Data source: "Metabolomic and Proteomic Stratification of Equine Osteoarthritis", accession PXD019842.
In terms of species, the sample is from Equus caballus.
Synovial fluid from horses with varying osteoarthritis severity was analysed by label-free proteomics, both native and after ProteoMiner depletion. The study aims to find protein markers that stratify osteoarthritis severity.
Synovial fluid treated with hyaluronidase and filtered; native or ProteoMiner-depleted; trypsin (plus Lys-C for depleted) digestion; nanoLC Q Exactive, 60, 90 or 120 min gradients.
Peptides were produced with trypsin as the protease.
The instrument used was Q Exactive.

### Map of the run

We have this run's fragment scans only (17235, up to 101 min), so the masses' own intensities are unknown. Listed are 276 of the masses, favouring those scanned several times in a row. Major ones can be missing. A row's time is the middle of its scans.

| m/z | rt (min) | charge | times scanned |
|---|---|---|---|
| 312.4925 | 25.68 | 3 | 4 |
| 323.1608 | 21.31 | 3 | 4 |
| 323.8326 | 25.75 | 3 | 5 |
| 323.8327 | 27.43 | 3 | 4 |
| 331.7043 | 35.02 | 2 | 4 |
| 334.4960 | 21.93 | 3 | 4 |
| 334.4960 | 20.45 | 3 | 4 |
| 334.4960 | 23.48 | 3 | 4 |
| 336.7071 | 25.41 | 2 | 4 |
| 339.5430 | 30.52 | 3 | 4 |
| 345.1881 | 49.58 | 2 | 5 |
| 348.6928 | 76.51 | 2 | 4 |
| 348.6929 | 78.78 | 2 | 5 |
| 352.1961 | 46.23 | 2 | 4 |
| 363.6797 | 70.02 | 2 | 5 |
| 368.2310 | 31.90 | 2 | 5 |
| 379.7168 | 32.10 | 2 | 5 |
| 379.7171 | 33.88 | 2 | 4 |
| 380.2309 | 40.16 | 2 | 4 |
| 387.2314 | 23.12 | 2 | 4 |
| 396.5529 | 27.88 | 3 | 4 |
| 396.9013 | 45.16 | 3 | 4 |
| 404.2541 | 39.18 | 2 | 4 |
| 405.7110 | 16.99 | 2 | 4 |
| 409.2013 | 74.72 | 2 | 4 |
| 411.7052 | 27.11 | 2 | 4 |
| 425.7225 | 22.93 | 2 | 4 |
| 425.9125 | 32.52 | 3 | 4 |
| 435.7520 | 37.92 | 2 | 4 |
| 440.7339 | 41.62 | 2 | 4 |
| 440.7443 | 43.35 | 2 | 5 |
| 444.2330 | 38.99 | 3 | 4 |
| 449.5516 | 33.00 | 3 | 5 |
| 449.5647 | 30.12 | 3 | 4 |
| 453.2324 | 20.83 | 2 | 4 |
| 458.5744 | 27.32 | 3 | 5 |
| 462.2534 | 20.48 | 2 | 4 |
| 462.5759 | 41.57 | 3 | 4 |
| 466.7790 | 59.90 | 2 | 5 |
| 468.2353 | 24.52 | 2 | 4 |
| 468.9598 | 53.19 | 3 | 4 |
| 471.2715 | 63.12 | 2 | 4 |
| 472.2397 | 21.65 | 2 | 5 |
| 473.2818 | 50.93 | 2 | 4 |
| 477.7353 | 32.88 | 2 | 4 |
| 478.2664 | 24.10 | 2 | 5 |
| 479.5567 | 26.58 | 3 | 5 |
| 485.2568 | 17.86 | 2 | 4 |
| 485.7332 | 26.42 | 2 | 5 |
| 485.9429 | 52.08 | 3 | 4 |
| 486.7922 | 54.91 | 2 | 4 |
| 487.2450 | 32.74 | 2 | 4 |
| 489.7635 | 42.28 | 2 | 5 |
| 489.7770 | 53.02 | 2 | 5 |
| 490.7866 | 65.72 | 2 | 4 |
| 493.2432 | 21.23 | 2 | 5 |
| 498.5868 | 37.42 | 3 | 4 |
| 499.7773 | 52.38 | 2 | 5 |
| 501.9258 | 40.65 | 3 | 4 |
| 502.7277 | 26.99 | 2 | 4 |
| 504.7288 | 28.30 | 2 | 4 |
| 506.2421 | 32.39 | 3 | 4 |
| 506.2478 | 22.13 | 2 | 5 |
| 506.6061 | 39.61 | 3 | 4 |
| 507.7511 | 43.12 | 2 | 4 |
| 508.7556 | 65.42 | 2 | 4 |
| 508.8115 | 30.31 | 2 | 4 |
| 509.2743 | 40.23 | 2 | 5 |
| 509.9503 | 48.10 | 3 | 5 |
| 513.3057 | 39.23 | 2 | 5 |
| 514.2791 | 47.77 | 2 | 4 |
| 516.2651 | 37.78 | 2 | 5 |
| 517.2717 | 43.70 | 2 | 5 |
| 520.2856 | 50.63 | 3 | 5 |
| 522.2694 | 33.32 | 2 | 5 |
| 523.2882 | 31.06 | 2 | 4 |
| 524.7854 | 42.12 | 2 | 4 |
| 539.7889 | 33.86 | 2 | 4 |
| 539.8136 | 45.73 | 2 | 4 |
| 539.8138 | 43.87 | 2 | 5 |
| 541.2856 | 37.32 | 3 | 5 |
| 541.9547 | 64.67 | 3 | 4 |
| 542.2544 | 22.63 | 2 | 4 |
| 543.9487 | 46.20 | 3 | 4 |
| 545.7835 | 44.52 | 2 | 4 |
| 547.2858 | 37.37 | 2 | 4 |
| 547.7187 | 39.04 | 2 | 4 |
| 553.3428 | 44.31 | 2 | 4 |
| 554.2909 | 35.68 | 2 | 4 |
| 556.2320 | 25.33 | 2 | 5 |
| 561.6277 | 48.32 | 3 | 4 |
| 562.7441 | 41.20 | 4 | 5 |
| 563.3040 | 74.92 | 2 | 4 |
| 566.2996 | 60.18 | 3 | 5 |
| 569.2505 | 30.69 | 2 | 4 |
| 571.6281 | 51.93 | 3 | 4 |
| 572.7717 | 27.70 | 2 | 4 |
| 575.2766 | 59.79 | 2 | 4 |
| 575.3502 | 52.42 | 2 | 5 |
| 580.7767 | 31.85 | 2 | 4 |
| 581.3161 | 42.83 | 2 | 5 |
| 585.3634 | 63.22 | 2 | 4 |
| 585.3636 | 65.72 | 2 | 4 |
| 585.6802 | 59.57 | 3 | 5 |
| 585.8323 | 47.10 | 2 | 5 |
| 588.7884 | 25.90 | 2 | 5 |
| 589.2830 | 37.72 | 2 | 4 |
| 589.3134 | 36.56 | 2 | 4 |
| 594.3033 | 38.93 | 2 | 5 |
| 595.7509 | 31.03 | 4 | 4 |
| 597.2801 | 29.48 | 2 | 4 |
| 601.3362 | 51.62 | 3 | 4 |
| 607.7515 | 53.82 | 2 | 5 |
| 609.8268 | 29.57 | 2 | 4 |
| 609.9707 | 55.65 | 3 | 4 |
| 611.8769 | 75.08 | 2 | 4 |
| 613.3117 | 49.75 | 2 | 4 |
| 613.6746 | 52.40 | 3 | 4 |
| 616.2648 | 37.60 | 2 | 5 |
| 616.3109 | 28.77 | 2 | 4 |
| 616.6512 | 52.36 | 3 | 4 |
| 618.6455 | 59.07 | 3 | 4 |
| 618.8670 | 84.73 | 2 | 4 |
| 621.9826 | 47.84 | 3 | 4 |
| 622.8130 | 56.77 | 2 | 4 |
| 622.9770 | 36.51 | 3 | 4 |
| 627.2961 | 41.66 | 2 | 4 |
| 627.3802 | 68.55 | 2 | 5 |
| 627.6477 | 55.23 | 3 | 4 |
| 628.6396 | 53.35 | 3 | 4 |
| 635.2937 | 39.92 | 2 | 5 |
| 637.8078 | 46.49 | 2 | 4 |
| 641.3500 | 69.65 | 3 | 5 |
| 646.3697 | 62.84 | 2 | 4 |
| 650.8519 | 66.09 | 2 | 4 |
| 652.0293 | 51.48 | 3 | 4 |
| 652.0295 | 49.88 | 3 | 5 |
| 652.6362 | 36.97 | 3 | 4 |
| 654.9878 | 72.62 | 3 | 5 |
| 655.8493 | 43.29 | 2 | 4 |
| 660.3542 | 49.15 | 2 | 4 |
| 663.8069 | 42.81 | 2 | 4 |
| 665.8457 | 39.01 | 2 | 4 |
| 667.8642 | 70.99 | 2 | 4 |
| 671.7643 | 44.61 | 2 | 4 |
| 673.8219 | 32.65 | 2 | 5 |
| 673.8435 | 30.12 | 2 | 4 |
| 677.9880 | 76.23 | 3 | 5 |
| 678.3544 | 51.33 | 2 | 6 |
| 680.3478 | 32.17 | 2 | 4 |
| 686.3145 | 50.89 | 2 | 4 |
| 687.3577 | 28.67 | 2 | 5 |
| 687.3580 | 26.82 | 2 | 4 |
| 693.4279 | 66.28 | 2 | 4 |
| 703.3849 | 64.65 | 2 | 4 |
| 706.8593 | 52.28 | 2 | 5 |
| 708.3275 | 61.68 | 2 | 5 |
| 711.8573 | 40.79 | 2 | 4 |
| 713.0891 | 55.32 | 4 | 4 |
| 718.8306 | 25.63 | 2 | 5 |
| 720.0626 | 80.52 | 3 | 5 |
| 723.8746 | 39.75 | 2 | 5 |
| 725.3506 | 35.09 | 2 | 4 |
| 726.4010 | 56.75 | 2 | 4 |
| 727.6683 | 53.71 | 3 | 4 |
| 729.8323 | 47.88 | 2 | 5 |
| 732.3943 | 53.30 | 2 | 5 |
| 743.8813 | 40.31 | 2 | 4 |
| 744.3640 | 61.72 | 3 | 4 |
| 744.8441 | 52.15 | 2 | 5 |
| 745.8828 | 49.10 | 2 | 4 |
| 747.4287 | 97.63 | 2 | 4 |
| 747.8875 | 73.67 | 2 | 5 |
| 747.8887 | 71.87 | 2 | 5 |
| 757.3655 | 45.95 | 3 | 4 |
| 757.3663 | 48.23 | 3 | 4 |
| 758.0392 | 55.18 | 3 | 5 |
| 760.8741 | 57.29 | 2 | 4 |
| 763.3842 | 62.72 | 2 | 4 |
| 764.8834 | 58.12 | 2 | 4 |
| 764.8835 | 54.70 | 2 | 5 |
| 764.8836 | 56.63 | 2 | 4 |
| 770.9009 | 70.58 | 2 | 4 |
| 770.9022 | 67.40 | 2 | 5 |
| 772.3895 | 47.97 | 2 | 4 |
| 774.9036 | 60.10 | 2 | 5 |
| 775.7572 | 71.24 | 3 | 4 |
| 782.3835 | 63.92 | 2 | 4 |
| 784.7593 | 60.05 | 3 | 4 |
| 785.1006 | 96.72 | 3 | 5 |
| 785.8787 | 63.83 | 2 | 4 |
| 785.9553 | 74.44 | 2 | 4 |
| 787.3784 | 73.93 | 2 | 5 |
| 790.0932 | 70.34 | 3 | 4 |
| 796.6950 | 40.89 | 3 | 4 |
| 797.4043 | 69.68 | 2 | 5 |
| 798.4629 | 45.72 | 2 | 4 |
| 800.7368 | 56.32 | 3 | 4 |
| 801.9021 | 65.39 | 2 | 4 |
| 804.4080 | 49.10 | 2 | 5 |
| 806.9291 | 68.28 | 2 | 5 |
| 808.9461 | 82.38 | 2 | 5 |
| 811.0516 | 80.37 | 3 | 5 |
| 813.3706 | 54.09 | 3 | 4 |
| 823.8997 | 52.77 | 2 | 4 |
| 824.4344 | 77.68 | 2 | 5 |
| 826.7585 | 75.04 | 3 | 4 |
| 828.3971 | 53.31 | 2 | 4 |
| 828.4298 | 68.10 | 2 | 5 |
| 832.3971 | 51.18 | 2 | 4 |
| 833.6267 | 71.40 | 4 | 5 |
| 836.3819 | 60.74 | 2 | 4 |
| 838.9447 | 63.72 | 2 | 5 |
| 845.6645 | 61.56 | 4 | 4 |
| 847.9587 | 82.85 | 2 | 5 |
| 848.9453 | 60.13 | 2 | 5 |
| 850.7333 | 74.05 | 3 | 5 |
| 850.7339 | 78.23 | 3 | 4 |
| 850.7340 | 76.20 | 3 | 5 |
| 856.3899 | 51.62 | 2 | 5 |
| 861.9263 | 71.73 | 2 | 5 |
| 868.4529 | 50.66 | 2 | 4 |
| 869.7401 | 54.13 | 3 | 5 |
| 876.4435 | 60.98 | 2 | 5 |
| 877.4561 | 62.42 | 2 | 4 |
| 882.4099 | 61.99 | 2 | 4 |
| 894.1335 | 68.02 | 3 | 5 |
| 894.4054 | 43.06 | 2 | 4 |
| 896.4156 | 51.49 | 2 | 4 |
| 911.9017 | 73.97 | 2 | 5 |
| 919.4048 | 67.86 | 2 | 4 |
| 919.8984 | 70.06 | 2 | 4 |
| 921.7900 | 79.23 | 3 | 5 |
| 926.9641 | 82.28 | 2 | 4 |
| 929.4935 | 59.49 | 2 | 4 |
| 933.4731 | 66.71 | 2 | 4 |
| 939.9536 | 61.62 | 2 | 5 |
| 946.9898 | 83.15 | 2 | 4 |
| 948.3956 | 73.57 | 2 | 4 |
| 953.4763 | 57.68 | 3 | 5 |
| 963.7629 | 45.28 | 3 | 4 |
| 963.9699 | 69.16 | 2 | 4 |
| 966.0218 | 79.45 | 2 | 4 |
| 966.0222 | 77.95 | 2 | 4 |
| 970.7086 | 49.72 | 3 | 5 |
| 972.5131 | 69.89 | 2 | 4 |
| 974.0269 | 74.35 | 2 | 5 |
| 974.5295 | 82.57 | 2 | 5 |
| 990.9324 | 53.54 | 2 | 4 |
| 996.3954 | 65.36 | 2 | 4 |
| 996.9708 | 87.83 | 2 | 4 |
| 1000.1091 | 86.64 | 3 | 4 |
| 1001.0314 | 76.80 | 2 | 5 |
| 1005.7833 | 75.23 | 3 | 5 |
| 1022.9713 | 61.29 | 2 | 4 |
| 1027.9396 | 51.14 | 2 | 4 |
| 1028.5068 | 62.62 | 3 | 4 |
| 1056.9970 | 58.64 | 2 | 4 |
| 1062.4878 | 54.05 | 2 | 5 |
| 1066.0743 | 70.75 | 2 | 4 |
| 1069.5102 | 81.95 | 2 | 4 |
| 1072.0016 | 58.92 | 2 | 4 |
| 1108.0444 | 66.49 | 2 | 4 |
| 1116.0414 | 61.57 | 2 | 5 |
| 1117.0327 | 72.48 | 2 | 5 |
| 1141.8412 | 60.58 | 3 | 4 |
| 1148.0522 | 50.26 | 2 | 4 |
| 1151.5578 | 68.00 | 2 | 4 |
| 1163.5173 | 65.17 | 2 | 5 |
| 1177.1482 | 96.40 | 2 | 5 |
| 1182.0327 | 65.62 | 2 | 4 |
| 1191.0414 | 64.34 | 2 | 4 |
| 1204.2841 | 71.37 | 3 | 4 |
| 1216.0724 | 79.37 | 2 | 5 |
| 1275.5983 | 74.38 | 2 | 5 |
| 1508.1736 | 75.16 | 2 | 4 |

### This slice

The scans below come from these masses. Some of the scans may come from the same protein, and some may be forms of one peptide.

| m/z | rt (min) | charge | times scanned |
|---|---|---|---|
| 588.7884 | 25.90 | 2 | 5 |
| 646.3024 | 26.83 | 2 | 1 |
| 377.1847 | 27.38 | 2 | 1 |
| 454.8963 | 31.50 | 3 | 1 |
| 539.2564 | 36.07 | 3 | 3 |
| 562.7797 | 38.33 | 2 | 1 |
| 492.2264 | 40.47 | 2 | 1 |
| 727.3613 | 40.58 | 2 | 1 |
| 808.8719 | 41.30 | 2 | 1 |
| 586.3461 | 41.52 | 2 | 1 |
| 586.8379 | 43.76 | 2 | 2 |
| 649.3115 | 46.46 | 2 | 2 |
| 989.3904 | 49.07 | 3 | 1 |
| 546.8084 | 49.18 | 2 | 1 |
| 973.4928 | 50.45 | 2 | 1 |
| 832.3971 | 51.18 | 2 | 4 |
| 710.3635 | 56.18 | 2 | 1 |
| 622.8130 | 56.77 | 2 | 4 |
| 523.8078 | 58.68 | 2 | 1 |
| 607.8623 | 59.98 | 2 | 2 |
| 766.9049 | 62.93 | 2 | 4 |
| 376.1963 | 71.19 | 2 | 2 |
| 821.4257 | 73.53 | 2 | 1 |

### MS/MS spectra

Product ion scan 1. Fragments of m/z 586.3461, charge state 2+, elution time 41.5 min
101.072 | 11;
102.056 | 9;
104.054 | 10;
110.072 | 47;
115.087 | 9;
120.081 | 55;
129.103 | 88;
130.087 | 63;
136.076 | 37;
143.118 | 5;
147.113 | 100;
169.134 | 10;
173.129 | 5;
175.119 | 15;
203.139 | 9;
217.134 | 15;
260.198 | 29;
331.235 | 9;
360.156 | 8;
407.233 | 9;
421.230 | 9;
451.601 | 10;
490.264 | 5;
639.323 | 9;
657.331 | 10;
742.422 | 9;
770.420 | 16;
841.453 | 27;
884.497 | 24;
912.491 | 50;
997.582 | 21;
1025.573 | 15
Annotation: y1 = 147.113, y2 = 260.198, y3 = 331.235, b6 = 657.331, b7 = 770.420, b8 = 841.453, b8²⁺ = 421.230, b9 = 912.491, b10 = 1025.573, y1-H2O = 129.103, y1-NH3 = 130.087, b6-H2O = 639.323, a1 = 102.056, a7 = 742.422, a9 = 884.497, a10 = 997.582
First choice: ERNGLSLAALK (confidence 0.99)

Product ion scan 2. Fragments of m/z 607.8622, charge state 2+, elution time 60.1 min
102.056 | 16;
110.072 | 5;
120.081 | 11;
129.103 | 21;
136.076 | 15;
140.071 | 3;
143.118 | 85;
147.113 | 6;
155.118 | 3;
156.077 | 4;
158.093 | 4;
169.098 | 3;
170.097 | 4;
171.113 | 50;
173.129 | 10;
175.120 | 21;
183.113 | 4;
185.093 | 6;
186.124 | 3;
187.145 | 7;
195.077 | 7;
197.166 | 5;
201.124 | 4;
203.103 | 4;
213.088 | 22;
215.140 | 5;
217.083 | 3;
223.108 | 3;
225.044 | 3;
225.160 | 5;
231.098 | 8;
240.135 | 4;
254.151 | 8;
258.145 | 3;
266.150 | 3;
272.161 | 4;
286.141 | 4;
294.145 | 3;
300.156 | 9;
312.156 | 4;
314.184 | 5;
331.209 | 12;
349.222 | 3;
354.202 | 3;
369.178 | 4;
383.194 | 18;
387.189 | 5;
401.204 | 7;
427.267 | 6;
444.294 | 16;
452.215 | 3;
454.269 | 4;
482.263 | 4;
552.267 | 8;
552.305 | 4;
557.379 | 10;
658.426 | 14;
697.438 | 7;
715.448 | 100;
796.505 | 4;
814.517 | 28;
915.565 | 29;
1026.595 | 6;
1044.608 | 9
Annotation: y1 = 175.120, y6 = 715.448, y8 = 915.565, y9 = 1044.608, b2 = 171.113, b3 = 300.156, b4 = 387.189, y1-NH3 = 158.093, y6-H2O = 697.438, y6-H2O²⁺ = 349.222, y9-H2O = 1026.595, b4-H2O = 369.178, b5-H2O = 482.263, a2 = 143.118, a3 = 272.161, int SL-CO = 173.129, int SL-H2O = 183.113, int SL = 201.124, int ES = 217.083, int AESL = 401.204, immonium E = 102.056
First choice: VAESLQLVTVR (confidence 0.99)

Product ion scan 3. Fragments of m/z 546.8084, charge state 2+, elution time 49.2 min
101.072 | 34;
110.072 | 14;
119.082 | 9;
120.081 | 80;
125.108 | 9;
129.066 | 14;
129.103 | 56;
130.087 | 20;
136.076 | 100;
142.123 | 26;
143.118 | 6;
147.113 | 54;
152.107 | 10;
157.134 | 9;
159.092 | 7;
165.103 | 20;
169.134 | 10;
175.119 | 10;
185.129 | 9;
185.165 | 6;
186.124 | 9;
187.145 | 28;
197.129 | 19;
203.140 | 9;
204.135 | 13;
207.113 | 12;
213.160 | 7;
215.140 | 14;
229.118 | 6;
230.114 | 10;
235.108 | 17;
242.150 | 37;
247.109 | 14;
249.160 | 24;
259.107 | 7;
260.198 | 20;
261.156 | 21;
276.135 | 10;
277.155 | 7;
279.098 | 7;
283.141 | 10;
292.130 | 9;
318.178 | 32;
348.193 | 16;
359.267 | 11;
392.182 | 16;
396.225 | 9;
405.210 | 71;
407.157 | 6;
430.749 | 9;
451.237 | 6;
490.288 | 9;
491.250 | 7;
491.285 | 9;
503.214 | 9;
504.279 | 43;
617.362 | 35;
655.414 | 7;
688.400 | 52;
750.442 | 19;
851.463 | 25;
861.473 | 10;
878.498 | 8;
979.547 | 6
Annotation: y1 = 147.113, y2 = 204.135, y3 = 261.156, y4 = 318.178, y6 = 504.279, y7 = 617.362, y9 = 851.463, b2 = 129.066, b3 = 242.150, b4 = 405.210, b7 = 688.400, y1-H2O = 129.103, y1-NH3 = 130.087, y2-H2O = 186.124, a2 = 101.072, int AL-CO = 157.134, int AL = 185.129, int LV-CO = 185.165, int YA-CO = 207.113, int LV = 213.160, int YA = 235.108, int LY-CO = 249.160, int SGGG = 259.107, int LY = 277.155, int ALY = 348.193, immonium Y = 136.076
First choice: GALYALVSGGGK (confidence 0.99)
Probable second peptide in the scan: LTQYDLVIK, 2+, precursor 546.82. Ions: b2 = 215.140, y2 = 260.198, y3 = 359.267, y6 = 750.442, y7 = 878.498, y8 = 979.547

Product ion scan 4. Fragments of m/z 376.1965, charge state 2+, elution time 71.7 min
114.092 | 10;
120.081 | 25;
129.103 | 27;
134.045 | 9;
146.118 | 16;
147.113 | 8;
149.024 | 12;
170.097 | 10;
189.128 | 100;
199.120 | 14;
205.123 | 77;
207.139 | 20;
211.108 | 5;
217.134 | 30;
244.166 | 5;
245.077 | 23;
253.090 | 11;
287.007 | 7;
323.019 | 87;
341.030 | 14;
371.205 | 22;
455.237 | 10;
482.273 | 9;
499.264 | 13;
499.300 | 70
Annotation: -
First choice: not identified

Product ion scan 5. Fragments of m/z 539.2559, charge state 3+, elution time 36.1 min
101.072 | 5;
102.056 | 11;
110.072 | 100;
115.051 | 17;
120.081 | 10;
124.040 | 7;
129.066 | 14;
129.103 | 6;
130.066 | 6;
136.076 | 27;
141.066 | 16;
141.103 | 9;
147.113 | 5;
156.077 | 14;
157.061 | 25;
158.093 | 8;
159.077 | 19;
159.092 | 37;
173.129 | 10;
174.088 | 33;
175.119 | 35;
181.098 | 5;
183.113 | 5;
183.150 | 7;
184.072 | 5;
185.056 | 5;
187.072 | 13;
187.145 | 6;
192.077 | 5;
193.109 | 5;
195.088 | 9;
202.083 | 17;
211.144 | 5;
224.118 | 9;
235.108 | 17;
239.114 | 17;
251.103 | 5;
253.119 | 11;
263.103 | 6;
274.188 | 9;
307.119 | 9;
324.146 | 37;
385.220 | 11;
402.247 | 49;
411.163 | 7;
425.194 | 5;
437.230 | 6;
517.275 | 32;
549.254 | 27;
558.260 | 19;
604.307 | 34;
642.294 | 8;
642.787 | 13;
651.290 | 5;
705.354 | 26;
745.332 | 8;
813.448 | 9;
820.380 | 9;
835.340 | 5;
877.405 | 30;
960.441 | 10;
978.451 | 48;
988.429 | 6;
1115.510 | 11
Annotation: y1 = 175.119, y2 = 274.188, y3 = 402.247, y4 = 517.275, y5 = 604.307, y6 = 705.354, y7 = 820.380, y8 = 877.405, y9 = 978.451, y10 = 1115.510, y10²⁺ = 558.260, b2 = 202.083, y1-NH3 = 158.093, y3-NH3 = 385.220, y9-H2O = 960.441, y10-H2O²⁺ = 549.254, y11-H2O²⁺ = 642.294, y11-NH3²⁺ = 642.787, b2-H2O = 184.072, b2-NH3 = 185.056, a2 = 174.088, int TG-H2O = 141.066, int TG = 159.077, int HT = 239.114, int WH = 324.146, int HTGD = 411.163, int WHT = 425.194, int LWH = 437.230, immonium Q = 101.072, immonium H = 110.072, immonium W = 159.092
First choice: NSLWHTGDTSDQVR (confidence 0.99)

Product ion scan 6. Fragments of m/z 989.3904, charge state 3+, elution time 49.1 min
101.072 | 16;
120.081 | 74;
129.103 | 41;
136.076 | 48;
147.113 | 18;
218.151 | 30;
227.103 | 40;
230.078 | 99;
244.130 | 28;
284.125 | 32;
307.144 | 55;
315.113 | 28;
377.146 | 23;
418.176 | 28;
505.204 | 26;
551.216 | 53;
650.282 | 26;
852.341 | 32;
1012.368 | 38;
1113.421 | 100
Annotation: y1 = 147.113, y2 = 307.144, y4 = 551.216, y5 = 650.282, y7 = 852.341, y8 = 1012.368, y9 = 1113.421, b2 = 230.078, b3 = 377.146, b4 = 505.204, y1-H2O = 129.103, y3-H2O = 418.176, int PE = 227.103, int PEG = 284.125, int C[+57.0215]GP = 315.113, immonium Q = 101.072, immonium F = 120.081, immonium Y = 136.076
First choice: [+57.0215]-DGFQC[+57.0215]GPC[+57.0215]PEGYTGNGVTC[+57.0215]SDVDEC[+57.0215]K (confidence 0.40)

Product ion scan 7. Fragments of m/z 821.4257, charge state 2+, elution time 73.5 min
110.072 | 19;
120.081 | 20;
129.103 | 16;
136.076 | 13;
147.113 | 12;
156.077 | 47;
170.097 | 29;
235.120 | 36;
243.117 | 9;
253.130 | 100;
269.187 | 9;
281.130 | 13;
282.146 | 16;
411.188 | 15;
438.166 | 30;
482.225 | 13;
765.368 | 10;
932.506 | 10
Annotation: y1 = 147.113, y9 = 932.506, b3 = 282.146, b4 = 411.188, b5 = 482.225, y1-H2O = 129.103
First choice: Q[-17.0265]GLEAEVSQLTGEVAK (confidence 0.35)

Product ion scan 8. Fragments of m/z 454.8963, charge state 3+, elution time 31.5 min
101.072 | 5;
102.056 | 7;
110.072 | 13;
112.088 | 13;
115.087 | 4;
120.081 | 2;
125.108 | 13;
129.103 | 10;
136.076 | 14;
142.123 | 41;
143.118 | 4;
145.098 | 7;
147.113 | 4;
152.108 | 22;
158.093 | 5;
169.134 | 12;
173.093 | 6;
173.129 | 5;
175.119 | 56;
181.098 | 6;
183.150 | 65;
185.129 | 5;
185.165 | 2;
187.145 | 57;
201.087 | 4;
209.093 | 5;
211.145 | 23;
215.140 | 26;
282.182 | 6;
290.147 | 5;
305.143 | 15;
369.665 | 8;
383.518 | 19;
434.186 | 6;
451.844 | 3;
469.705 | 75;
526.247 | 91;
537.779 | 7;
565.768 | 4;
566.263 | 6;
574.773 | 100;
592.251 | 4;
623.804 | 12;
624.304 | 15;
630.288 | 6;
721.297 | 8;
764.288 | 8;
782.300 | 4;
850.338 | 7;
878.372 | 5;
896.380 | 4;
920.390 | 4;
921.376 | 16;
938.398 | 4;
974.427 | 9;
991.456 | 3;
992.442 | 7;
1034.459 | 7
Annotation: y1 = 175.119, y2 = 290.147, y4²⁺ = 305.143, y5²⁺ = 369.665, y6²⁺ = 434.186, y7 = 938.398, y7²⁺ = 469.705, y8²⁺ = 526.247, y9²⁺ = 574.773, y9³⁺ = 383.518, b2 = 215.140, y1-NH3 = 158.093, y4-NH3 = 592.251, y5-NH3 = 721.297, y6-NH3 = 850.338, y7-H2O = 920.390, y7-NH3 = 921.376, y8-NH3 = 1034.459, y9-H2O²⁺ = 565.768, y9-NH3²⁺ = 566.263, a2 = 187.145, int AE-CO = 173.093, int PL-CO = 183.150, int LA = 185.129, int AE = 201.087, int PL = 211.145, int PLA = 282.182, immonium E = 102.056, immonium R-NH3 = 112.088
First choice: LTPLAEEM[+31.9898]RDR (confidence 0.85)

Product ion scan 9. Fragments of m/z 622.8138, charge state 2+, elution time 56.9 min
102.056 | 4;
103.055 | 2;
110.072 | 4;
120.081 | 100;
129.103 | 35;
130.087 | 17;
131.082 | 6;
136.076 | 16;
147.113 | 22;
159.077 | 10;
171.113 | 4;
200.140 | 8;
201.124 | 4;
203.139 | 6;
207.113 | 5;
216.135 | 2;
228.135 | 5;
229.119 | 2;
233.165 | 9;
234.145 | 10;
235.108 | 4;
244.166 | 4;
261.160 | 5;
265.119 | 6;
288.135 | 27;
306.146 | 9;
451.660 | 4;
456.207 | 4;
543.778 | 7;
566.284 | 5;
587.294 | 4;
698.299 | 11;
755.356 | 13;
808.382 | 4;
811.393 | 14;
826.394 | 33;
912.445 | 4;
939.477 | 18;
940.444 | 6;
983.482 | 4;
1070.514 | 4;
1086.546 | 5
Annotation: y1 = 147.113, y2 = 234.145, y4 = 456.207, y7 = 755.356, y8 = 826.394, y9 = 939.477, y10 = 1086.546, y10²⁺ = 543.778, y11²⁺ = 587.294, b2 = 159.077, b3 = 306.146, b9 = 940.444, y1-H2O = 129.103, y1-NH3 = 130.087, y2-H2O = 216.135, y8-H2O = 808.382, b3-H2O = 288.135, a2 = 131.082, a9 = 912.445, int ID-CO = 201.124, int SF-CO = 207.113, int ID = 229.119, int FL-CO = 233.165, int SF = 235.108, int FL = 261.160, immonium F = 120.081
First choice: ASFLAAIDEASK, carrying a sodium ion in place of a proton (+21.982 Da) at an undetermined site (confidence 0.90)

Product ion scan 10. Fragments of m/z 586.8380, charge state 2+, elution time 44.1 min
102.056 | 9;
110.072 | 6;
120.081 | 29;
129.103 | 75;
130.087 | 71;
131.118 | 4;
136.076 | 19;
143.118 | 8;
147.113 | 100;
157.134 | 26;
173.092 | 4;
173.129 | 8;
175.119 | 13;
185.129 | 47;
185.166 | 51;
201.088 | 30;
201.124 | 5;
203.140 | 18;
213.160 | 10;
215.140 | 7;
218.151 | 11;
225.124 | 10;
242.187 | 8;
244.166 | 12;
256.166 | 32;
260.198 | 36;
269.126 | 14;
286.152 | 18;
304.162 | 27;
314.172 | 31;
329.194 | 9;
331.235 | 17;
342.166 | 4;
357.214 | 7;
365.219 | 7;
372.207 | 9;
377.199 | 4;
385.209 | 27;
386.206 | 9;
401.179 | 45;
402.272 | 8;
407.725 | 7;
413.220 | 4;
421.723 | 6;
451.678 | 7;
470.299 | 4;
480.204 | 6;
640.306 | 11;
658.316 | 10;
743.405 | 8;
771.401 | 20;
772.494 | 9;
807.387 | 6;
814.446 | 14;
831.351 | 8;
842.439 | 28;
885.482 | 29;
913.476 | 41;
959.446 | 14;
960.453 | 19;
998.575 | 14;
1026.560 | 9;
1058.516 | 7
Relative to scan 1, the neutral mass is about 0.98 Da heavier. The peaks in common include scan 1's y1, y2 and y3. Moved by the same mass, divided by the ion's charge: that scan's b6 to 658.316, b7 to 771.401, b8 to 842.439, b8²⁺ to 421.723, b9 to 913.476.
Annotation: y1 = 147.113, y2 = 260.198, y3 = 331.235, y4 = 402.272, y8 = 772.494, b2 = 286.152, b3 = 401.179, b6 = 658.316, b7 = 771.401, b7²⁺ = 386.206, b8 = 842.439, b8²⁺ = 421.723, b9 = 913.476, b10 = 1026.560, y1-H2O = 129.103, y1-NH3 = 130.087, y2-H2O = 242.187, b2-NH3 = 269.126, b6-H2O = 640.306, b7-H2O²⁺ = 377.199, a1 = 102.056, a7 = 743.405, a8 = 814.446, a9 = 885.482, int LAA = 256.166
First choice: ERN[+0.9840]GLSLAALK (confidence 0.98)

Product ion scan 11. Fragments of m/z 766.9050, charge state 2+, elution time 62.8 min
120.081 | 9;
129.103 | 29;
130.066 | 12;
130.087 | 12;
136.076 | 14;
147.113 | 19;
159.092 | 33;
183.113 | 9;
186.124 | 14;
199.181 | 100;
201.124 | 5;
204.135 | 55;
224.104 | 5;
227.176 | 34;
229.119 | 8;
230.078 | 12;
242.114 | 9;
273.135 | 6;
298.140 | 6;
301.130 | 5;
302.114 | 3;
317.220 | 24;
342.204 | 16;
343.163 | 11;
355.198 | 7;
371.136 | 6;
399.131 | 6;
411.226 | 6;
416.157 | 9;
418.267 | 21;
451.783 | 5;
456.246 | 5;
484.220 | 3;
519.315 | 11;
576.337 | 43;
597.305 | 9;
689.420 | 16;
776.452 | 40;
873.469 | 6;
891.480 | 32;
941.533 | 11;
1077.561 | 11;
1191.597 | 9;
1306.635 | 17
Annotation: y1 = 147.113, y2 = 204.135, y3 = 317.220, y4 = 418.267, y5 = 519.315, y6 = 576.337, y7 = 689.420, y8 = 776.452, y9 = 891.480, y10 = 1077.561, y11 = 1191.597, y12 = 1306.635, b2 = 227.176, b3 = 342.204, b4 = 456.246, y1-H2O = 129.103, y1-NH3 = 130.087, y2-H2O = 186.124, y9-H2O = 873.469, a2 = 199.181, int SL-H2O = 183.113, int SL = 201.124, int LD = 229.119, int DN = 230.078, int NW-CO = 273.135, int NW = 301.130, int WD = 302.114, int LDN = 343.163, int DNW = 416.157, immonium W = 159.092
First choice: LLDNWDSLGTTLGK (confidence 0.99)

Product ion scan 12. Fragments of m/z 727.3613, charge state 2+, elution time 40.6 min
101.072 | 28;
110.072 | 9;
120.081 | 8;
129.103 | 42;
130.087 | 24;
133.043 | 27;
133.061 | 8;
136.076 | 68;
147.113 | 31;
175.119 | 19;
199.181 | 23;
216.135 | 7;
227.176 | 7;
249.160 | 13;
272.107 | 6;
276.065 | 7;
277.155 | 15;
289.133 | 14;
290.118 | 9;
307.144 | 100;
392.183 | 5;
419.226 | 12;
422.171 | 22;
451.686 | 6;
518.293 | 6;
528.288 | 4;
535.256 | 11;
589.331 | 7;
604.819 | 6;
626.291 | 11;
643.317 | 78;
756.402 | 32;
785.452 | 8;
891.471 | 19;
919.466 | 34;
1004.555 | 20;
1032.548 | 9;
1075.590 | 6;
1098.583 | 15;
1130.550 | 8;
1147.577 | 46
Annotation: y1 = 147.113, y2 = 307.144, y3 = 422.171, y4 = 535.256, b6 = 528.288, b7 = 643.317, b8 = 756.402, b9 = 919.466, b10 = 1032.548, b11 = 1147.577, y1-H2O = 129.103, y1-NH3 = 130.087, y2-H2O = 289.133, y2-NH3 = 290.118, b7-NH3 = 626.291, b11-NH3 = 1130.550, a9 = 891.471, a10 = 1004.555, int LY-CO = 249.160, int DC[+57.0215] = 276.065, int LY = 277.155, int DLY = 392.183, immonium C(cam) = 133.043, immonium Y = 136.076
First choice: RGAGSVDLYLDC[+57.0215]K (confidence 0.99)

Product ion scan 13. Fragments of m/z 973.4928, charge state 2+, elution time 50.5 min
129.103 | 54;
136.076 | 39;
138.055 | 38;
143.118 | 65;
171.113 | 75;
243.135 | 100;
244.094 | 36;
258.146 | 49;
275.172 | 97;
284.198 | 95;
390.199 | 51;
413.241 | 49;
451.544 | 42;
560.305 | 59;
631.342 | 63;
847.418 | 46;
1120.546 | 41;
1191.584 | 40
Annotation: y2 = 275.172, y3 = 390.199, y5 = 560.305, y6 = 631.342, y8 = 847.418, y11 = 1120.546, y12 = 1191.584, b2 = 171.113, b3 = 284.198, b4 = 413.241, y1-H2O = 129.103, y2-NH3 = 258.146, a2 = 143.118, int LE = 243.135, int NE = 244.094
First choice: GILEVNEASSVSEAGIDQK (confidence 0.99)

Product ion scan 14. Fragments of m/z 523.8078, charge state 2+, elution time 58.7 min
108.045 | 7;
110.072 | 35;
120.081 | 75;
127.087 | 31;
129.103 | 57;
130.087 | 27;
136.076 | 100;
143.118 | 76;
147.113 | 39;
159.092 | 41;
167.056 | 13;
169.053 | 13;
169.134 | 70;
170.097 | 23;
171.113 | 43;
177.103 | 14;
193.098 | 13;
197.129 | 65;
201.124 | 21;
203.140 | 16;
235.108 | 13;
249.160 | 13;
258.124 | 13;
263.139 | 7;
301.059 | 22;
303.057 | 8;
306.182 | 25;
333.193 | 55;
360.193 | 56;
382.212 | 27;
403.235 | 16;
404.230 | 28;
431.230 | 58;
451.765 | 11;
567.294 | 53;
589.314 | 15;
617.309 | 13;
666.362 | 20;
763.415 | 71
Annotation: y1 = 147.113, y2 = 333.193, y3 = 404.230, y4 = 567.294, y5 = 666.362, y6 = 763.415, y6²⁺ = 382.212, b2 = 171.113, y1-H2O = 129.103, y1-NH3 = 130.087, a2 = 143.118, int PV-CO = 169.134, int PV = 197.129, int YA = 235.108, int AW = 258.124, int VY = 263.139, int PVY = 360.193, int PVYA = 431.230, int PVYAW = 617.309, immonium Y = 136.076, immonium W = 159.092
First choice: IGIPVYAWK (confidence 0.99)

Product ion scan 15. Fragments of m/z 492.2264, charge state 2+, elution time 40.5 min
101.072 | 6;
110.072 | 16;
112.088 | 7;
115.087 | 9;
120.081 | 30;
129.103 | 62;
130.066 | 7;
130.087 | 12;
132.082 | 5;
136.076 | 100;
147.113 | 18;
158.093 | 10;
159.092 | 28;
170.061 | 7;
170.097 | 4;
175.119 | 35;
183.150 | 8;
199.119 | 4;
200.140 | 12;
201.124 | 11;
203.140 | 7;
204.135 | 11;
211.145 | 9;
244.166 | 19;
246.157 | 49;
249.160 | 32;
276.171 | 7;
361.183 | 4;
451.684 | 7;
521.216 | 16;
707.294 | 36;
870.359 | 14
Annotation: y1 = 175.119, y2 = 246.157, y3 = 361.183, y4 = 521.216, y5 = 707.294, y6 = 870.359, y1-NH3 = 158.093, a2 = 249.160, immonium R-NH3 = 112.088, immonium Y = 136.076, immonium W = 159.092
First choice: IYWC[+57.0215]DAR (confidence 0.99)

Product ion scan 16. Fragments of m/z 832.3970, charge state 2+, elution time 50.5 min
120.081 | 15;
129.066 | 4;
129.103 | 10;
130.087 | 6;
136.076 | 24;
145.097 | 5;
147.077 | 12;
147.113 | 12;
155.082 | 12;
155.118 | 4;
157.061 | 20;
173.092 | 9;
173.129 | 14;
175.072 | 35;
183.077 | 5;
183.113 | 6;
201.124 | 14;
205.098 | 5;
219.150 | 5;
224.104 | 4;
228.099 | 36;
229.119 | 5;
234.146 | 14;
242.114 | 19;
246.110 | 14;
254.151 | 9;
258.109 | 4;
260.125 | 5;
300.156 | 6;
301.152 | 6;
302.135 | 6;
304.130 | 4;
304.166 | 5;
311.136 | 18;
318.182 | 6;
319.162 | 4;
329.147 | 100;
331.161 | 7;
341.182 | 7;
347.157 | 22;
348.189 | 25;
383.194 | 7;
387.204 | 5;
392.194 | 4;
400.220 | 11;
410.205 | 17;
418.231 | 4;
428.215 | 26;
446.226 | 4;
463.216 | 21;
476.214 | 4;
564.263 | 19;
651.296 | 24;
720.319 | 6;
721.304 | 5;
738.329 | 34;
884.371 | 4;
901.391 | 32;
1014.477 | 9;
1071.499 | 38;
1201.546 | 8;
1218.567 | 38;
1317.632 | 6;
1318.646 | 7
Annotation: y1 = 147.113, y2 = 234.146, y3 = 348.189, y4 = 463.216, y5 = 564.263, y6 = 651.296, y7 = 738.329, y8 = 901.391, y9 = 1014.477, y10 = 1071.499, y11 = 1218.567, y12 = 1317.632, b2 = 175.072, b3 = 246.110, b4 = 347.157, b5 = 446.226, y1-H2O = 129.103, y1-NH3 = 130.087, y3-NH3 = 331.161, y7-H2O = 720.319, y7-NH3 = 721.304, y8-NH3 = 884.371, y11-NH3 = 1201.546, b2-H2O = 157.061, b3-H2O = 228.099, b4-H2O = 329.147, b5-H2O = 428.215, a2 = 147.077, a4 = 319.162, a5 = 418.231, int AT-CO = 145.097, int AT-H2O = 155.082, int AT = 173.092, int TV-CO = 173.129, int TV-H2O = 183.113, int TV = 201.124, int FG = 205.098, int SAT-H2O = 242.114, int SAT = 260.125, int VFG = 304.166, int FGL = 318.182, immonium F = 120.081, immonium Y = 136.076, y12+i = 1318.646
First choice: SSATVFGLYSSTDNSK (confidence 0.99)

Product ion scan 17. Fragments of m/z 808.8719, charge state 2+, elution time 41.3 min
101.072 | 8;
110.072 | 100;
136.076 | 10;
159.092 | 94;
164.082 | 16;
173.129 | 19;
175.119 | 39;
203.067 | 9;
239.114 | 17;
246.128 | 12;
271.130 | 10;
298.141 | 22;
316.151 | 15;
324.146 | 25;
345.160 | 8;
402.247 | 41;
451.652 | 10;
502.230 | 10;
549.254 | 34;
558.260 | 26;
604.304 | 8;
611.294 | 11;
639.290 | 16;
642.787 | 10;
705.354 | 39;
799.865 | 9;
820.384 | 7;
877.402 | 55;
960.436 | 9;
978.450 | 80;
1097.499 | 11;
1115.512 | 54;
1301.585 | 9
Relative to scan 5, the neutral mass is about 0.98 Da heavier. Shared peaks include that scan's y3, y5, y6, y7, y8, y9, y10 and y10²⁺. Moved by the same mass: that scan's b2 to 203.067.
Annotation: y1 = 175.119, y3 = 402.247, y5 = 604.304, y6 = 705.354, y7 = 820.384, y8 = 877.402, y9 = 978.450, y10 = 1115.512, y10²⁺ = 558.260, y11 = 1301.585, b2 = 203.067, b3 = 316.151, b4 = 502.230, b5 = 639.290, y9-H2O = 960.436, y10-H2O = 1097.499, y10-H2O²⁺ = 549.254, y11-NH3²⁺ = 642.787, b3-H2O = 298.141, a5 = 611.294, prec-H2O²⁺ = 799.865, int HT = 239.114, int WH = 324.146, immonium Q = 101.072, immonium H = 110.072, immonium W = 159.092
First choice: N[+0.9840]SLWHTGDTSDQVR (confidence 0.98)

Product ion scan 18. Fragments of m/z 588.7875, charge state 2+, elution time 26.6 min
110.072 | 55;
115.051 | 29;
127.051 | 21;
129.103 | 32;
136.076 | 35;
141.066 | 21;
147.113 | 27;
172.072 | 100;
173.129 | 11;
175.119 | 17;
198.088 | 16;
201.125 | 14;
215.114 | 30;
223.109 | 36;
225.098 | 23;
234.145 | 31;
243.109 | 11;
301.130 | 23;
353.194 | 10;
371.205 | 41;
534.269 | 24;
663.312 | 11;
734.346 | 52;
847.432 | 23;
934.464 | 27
Annotation: y1 = 147.113, y2 = 234.145, y3 = 371.205, y4 = 534.269, y5 = 663.312, y6 = 734.346, y7 = 847.432, y8 = 934.464, b2 = 115.051, b3 = 172.072, b4 = 243.109, y1-H2O = 129.103, y3-H2O = 353.194, b4-H2O = 225.098, a4 = 215.114, int SL-CO = 173.129, int SL = 201.125, int YH = 301.130, immonium H = 110.072, immonium Y = 136.076
First choice: GGGASLAEYHSK (confidence 0.99)

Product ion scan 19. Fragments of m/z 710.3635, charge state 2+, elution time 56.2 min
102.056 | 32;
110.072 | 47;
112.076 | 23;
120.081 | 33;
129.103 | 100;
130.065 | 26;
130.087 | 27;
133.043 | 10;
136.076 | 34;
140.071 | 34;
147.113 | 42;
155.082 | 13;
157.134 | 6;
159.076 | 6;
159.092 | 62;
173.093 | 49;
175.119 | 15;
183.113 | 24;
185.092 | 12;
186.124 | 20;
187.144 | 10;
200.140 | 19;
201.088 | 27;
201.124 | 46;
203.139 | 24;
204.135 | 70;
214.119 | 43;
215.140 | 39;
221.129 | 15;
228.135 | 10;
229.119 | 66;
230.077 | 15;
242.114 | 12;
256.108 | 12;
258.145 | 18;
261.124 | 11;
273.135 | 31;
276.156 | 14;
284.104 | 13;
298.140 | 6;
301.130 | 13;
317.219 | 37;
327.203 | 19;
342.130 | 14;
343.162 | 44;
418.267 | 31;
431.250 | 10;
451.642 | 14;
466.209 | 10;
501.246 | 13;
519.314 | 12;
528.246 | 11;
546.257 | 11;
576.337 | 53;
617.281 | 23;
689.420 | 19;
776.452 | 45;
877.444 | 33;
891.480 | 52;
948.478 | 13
Relative to scan 11, the neutral mass is about 113.08 Da lighter. Shared peaks include scan 11's y2, y3, y4, y5, y6, y7, y8 and y9. Shifted by that mass: that scan's b3 to 229.119 (b2 here), b4 to 343.162 (b3 here).
Annotation: y1 = 147.113, y2 = 204.135, y3 = 317.219, y4 = 418.267, y5 = 519.314, y6 = 576.337, y7 = 689.420, y8 = 776.452, y9 = 891.480, b2 = 229.119, b3 = 343.162, y1-H2O = 129.103, y1-NH3 = 130.087, y2-H2O = 186.124, a2 = 201.124, int SLG = 258.145, immonium W = 159.092
First choice: LDNWDSLGTTLGK (confidence 0.99)

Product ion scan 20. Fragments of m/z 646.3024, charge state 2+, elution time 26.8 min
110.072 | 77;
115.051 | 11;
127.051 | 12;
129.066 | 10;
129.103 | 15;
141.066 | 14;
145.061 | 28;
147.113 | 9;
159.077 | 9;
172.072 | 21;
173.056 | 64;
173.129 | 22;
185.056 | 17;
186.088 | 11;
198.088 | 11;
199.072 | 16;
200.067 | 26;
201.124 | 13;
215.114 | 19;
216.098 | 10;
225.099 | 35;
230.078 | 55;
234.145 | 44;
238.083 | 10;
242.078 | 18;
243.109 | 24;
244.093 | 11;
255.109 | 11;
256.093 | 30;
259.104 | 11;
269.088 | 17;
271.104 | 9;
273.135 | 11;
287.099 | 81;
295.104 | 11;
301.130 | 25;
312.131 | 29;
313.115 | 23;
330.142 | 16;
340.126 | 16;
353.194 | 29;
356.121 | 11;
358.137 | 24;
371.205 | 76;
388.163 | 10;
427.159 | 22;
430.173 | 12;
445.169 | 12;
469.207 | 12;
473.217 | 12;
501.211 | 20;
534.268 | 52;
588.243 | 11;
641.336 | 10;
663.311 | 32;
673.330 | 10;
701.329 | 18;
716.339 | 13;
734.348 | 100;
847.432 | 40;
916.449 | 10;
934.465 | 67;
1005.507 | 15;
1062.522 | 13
Against scan 18, the neutral mass is about 115.03 Da heavier. Shared peaks include scan 18's y1, y2, y3, y4, y5, y6, y7 and y8. Shifted by that mass: scan 18's b2 to 230.078 (b3 here), b3 to 287.099 (b4 here), b4 to 358.137 (b5 here).
Annotation: y1 = 147.113, y2 = 234.145, y3 = 371.205, y4 = 534.268, y5 = 663.311, y6 = 734.348, y7 = 847.432, y8 = 934.465, y9 = 1005.507, y10 = 1062.522, b2 = 173.056, b3 = 230.078, b4 = 287.099, b5 = 358.137, b6 = 445.169, y1-H2O = 129.103, y3-H2O = 353.194, y6-H2O = 716.339, y8-H2O = 916.449, b4-H2O = 269.088, b5-H2O = 340.126, b6-H2O = 427.159, a2 = 145.061, a4 = 259.104, a5 = 330.142, int GG = 115.051, int GA = 129.066, int AS-H2O = 141.066, int AS = 159.077, int GGG = 172.072, int SL-CO = 173.129, int GGA = 186.088, int GAS-H2O = 198.088, int SL = 201.124, int GAS = 216.098, int HS = 225.099, int GGGA = 243.109, int YH-CO = 273.135, int YH = 301.130, int YHS = 388.163, int EYH = 430.173, int AEYH = 501.211, immonium H = 110.072
First choice: DGGGASLAEYHSK (confidence 0.99)

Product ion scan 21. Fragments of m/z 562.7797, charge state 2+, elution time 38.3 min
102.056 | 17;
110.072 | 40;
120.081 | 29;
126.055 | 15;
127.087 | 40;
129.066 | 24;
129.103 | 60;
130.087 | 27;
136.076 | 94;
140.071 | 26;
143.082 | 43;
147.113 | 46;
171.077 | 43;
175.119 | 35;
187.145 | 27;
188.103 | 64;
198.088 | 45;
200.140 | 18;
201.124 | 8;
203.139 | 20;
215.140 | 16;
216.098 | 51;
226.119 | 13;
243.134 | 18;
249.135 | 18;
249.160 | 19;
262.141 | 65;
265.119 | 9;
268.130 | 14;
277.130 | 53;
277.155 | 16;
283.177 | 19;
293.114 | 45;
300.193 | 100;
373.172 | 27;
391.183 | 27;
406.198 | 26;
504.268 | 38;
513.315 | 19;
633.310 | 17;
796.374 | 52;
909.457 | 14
Annotation: y1 = 147.113, y2 = 262.141, y3 = 391.183, y4 = 504.268, y5 = 633.310, y6 = 796.374, y7 = 909.457, b2 = 216.098, y1-H2O = 129.103, y1-NH3 = 130.087, y3-H2O = 373.172, b2-H2O = 198.088, a2 = 188.103, int TI-CO = 187.145, int TI = 215.140, int EI = 243.134, int IY-CO = 249.160, int YE-CO = 265.119, int IY = 277.155, int YE = 293.114, int IYE = 406.198, immonium E = 102.056, immonium Y = 136.076
First choice: NTIYEIEDK (confidence 0.99)

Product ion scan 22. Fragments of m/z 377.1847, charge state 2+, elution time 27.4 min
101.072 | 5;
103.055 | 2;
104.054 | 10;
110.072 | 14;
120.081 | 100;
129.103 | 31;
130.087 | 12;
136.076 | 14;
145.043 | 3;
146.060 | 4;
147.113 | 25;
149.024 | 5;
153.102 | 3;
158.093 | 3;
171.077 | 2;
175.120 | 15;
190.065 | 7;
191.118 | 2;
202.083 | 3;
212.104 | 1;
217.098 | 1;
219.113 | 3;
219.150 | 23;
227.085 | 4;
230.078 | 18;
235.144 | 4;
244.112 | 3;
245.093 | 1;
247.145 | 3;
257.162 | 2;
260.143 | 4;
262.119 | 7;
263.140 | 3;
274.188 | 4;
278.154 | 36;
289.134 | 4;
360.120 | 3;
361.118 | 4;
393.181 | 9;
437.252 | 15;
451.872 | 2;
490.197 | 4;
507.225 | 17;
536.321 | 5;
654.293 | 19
Annotation: -
First choice: unidentified

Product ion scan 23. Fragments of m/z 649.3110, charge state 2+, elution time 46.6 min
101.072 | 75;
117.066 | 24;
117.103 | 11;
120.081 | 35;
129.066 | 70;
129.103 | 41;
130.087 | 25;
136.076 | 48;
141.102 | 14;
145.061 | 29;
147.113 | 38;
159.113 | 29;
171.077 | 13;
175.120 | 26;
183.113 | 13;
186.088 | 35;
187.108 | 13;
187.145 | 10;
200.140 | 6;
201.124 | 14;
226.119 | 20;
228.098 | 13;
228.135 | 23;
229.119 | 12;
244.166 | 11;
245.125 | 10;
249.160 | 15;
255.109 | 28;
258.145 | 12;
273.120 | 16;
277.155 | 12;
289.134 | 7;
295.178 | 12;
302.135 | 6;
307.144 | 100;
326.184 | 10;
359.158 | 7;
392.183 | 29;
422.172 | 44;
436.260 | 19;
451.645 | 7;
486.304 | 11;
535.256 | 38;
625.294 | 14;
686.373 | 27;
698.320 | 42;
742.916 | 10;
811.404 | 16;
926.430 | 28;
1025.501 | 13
Compared with scan 12, the neutral mass is about 156.10 Da lighter. Recurring here: that scan's y1, y2, y3 and y4.
Annotation: y1 = 147.113, y2 = 307.144, y3 = 422.172, y4 = 535.256, y5 = 698.320, y6 = 811.404, y7 = 926.430, y8 = 1025.501, b2 = 129.066, b3 = 186.088, b4 = 273.120, y1-H2O = 129.103, y1-NH3 = 130.087, y2-H2O = 289.134, b4-H2O = 255.109, a2 = 101.072, a4 = 245.125, int GS-CO = 117.066, int GS = 145.061, int SV-CO = 159.113, int SV = 187.108, int DL-CO = 201.124, int DL = 229.119, int LY-CO = 249.160, int LY = 277.155, int SVD = 302.135, int GSVD = 359.158, int DLY = 392.183, immonium Y = 136.076
First choice: GAGSVDLYLDC[+57.0215]K (confidence 0.99)

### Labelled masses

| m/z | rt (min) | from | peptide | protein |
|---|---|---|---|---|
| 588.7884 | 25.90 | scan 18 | GGGASLAEYHSK | APOA1 |
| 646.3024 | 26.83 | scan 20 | DGGGASLAEYHSK | APOA1 |
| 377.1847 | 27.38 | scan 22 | unknown | - |
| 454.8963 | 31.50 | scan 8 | LTPLAEEM[+31.9898]RDR | APOA1 |
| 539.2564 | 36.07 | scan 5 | NSLWHTGDTSDQVR | THBS4 |
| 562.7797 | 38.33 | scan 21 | NTIYEIEDK | MNDA |
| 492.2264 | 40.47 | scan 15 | IYWC[+57.0215]DAR | LRP1 |
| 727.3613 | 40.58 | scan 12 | RGAGSVDLYLDC[+57.0215]K | THBS4 |
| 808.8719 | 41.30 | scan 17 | N[+0.9840]SLWHTGDTSDQVR | THBS4 |
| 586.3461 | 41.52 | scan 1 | ERNGLSLAALK | a variant or close relative of H1-2 |
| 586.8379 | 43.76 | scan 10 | ERN[+0.9840]GLSLAALK | a variant or close relative of H1-2 |
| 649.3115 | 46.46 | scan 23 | GAGSVDLYLDC[+57.0215]K | THBS4 |
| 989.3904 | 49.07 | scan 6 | [+57.0215]-DGFQC[+57.0215]GPC[+57.0215]PEGYTGNGVTC[+57.0215]SDVDEC[+57.0215]K (only a guess) | THBS4, if the peptide is right |
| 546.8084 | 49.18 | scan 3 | GALYALVSGGGK | GZMK |
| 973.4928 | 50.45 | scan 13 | GILEVNEASSVSEAGIDQK | MNDA |
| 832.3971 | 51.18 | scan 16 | SSATVFGLYSSTDNSK | THBS4 |
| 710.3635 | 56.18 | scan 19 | LDNWDSLGTTLGK | APOA1 |
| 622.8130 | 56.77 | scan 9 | ASFLAAIDEASK with a sodium ion in place of a proton (+21.982 Da); the site is not settled | APOA1 |
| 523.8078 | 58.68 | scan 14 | IGIPVYAWK | adenosylhomocysteinase (A0A3Q2HUY8) |
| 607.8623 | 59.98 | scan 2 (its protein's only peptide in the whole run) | VAESLQLVTVR | DPAGT1 (rests on one peptide) |
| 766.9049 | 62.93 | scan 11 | LLDNWDSLGTTLGK | APOA1 |
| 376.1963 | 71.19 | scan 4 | unknown | - |
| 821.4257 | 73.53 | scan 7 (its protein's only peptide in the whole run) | Q[-17.0265]GLEAEVSQLTGEVAK (only a guess) | DIAPH1, if the peptide is right (rests on one peptide) |

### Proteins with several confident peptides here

- Scans 5, 12, 16, 17 and 23: 4 peptides of Thrombospondin-4 (THBS4, F7E0P3). These scans cover residues 70-85, 136-148 and 851-864 of its 961 residues. Scan 6 may belong here too.
- Scans 8, 9, 11, 18, 19 and 20: 6 peptides of Apolipoprotein A-I (APOA1, A0A9L0RR06). These scans cover residues 69-82, 149-159, 191-203 and 235-246 of its 251 residues.
- Scans 13 and 21: 2 peptides of Myeloid cell nuclear differentiation antigen (MNDA, A0A9L0S3Z2). These scans cover residues 276-294 and 338-346 of its 419 residues.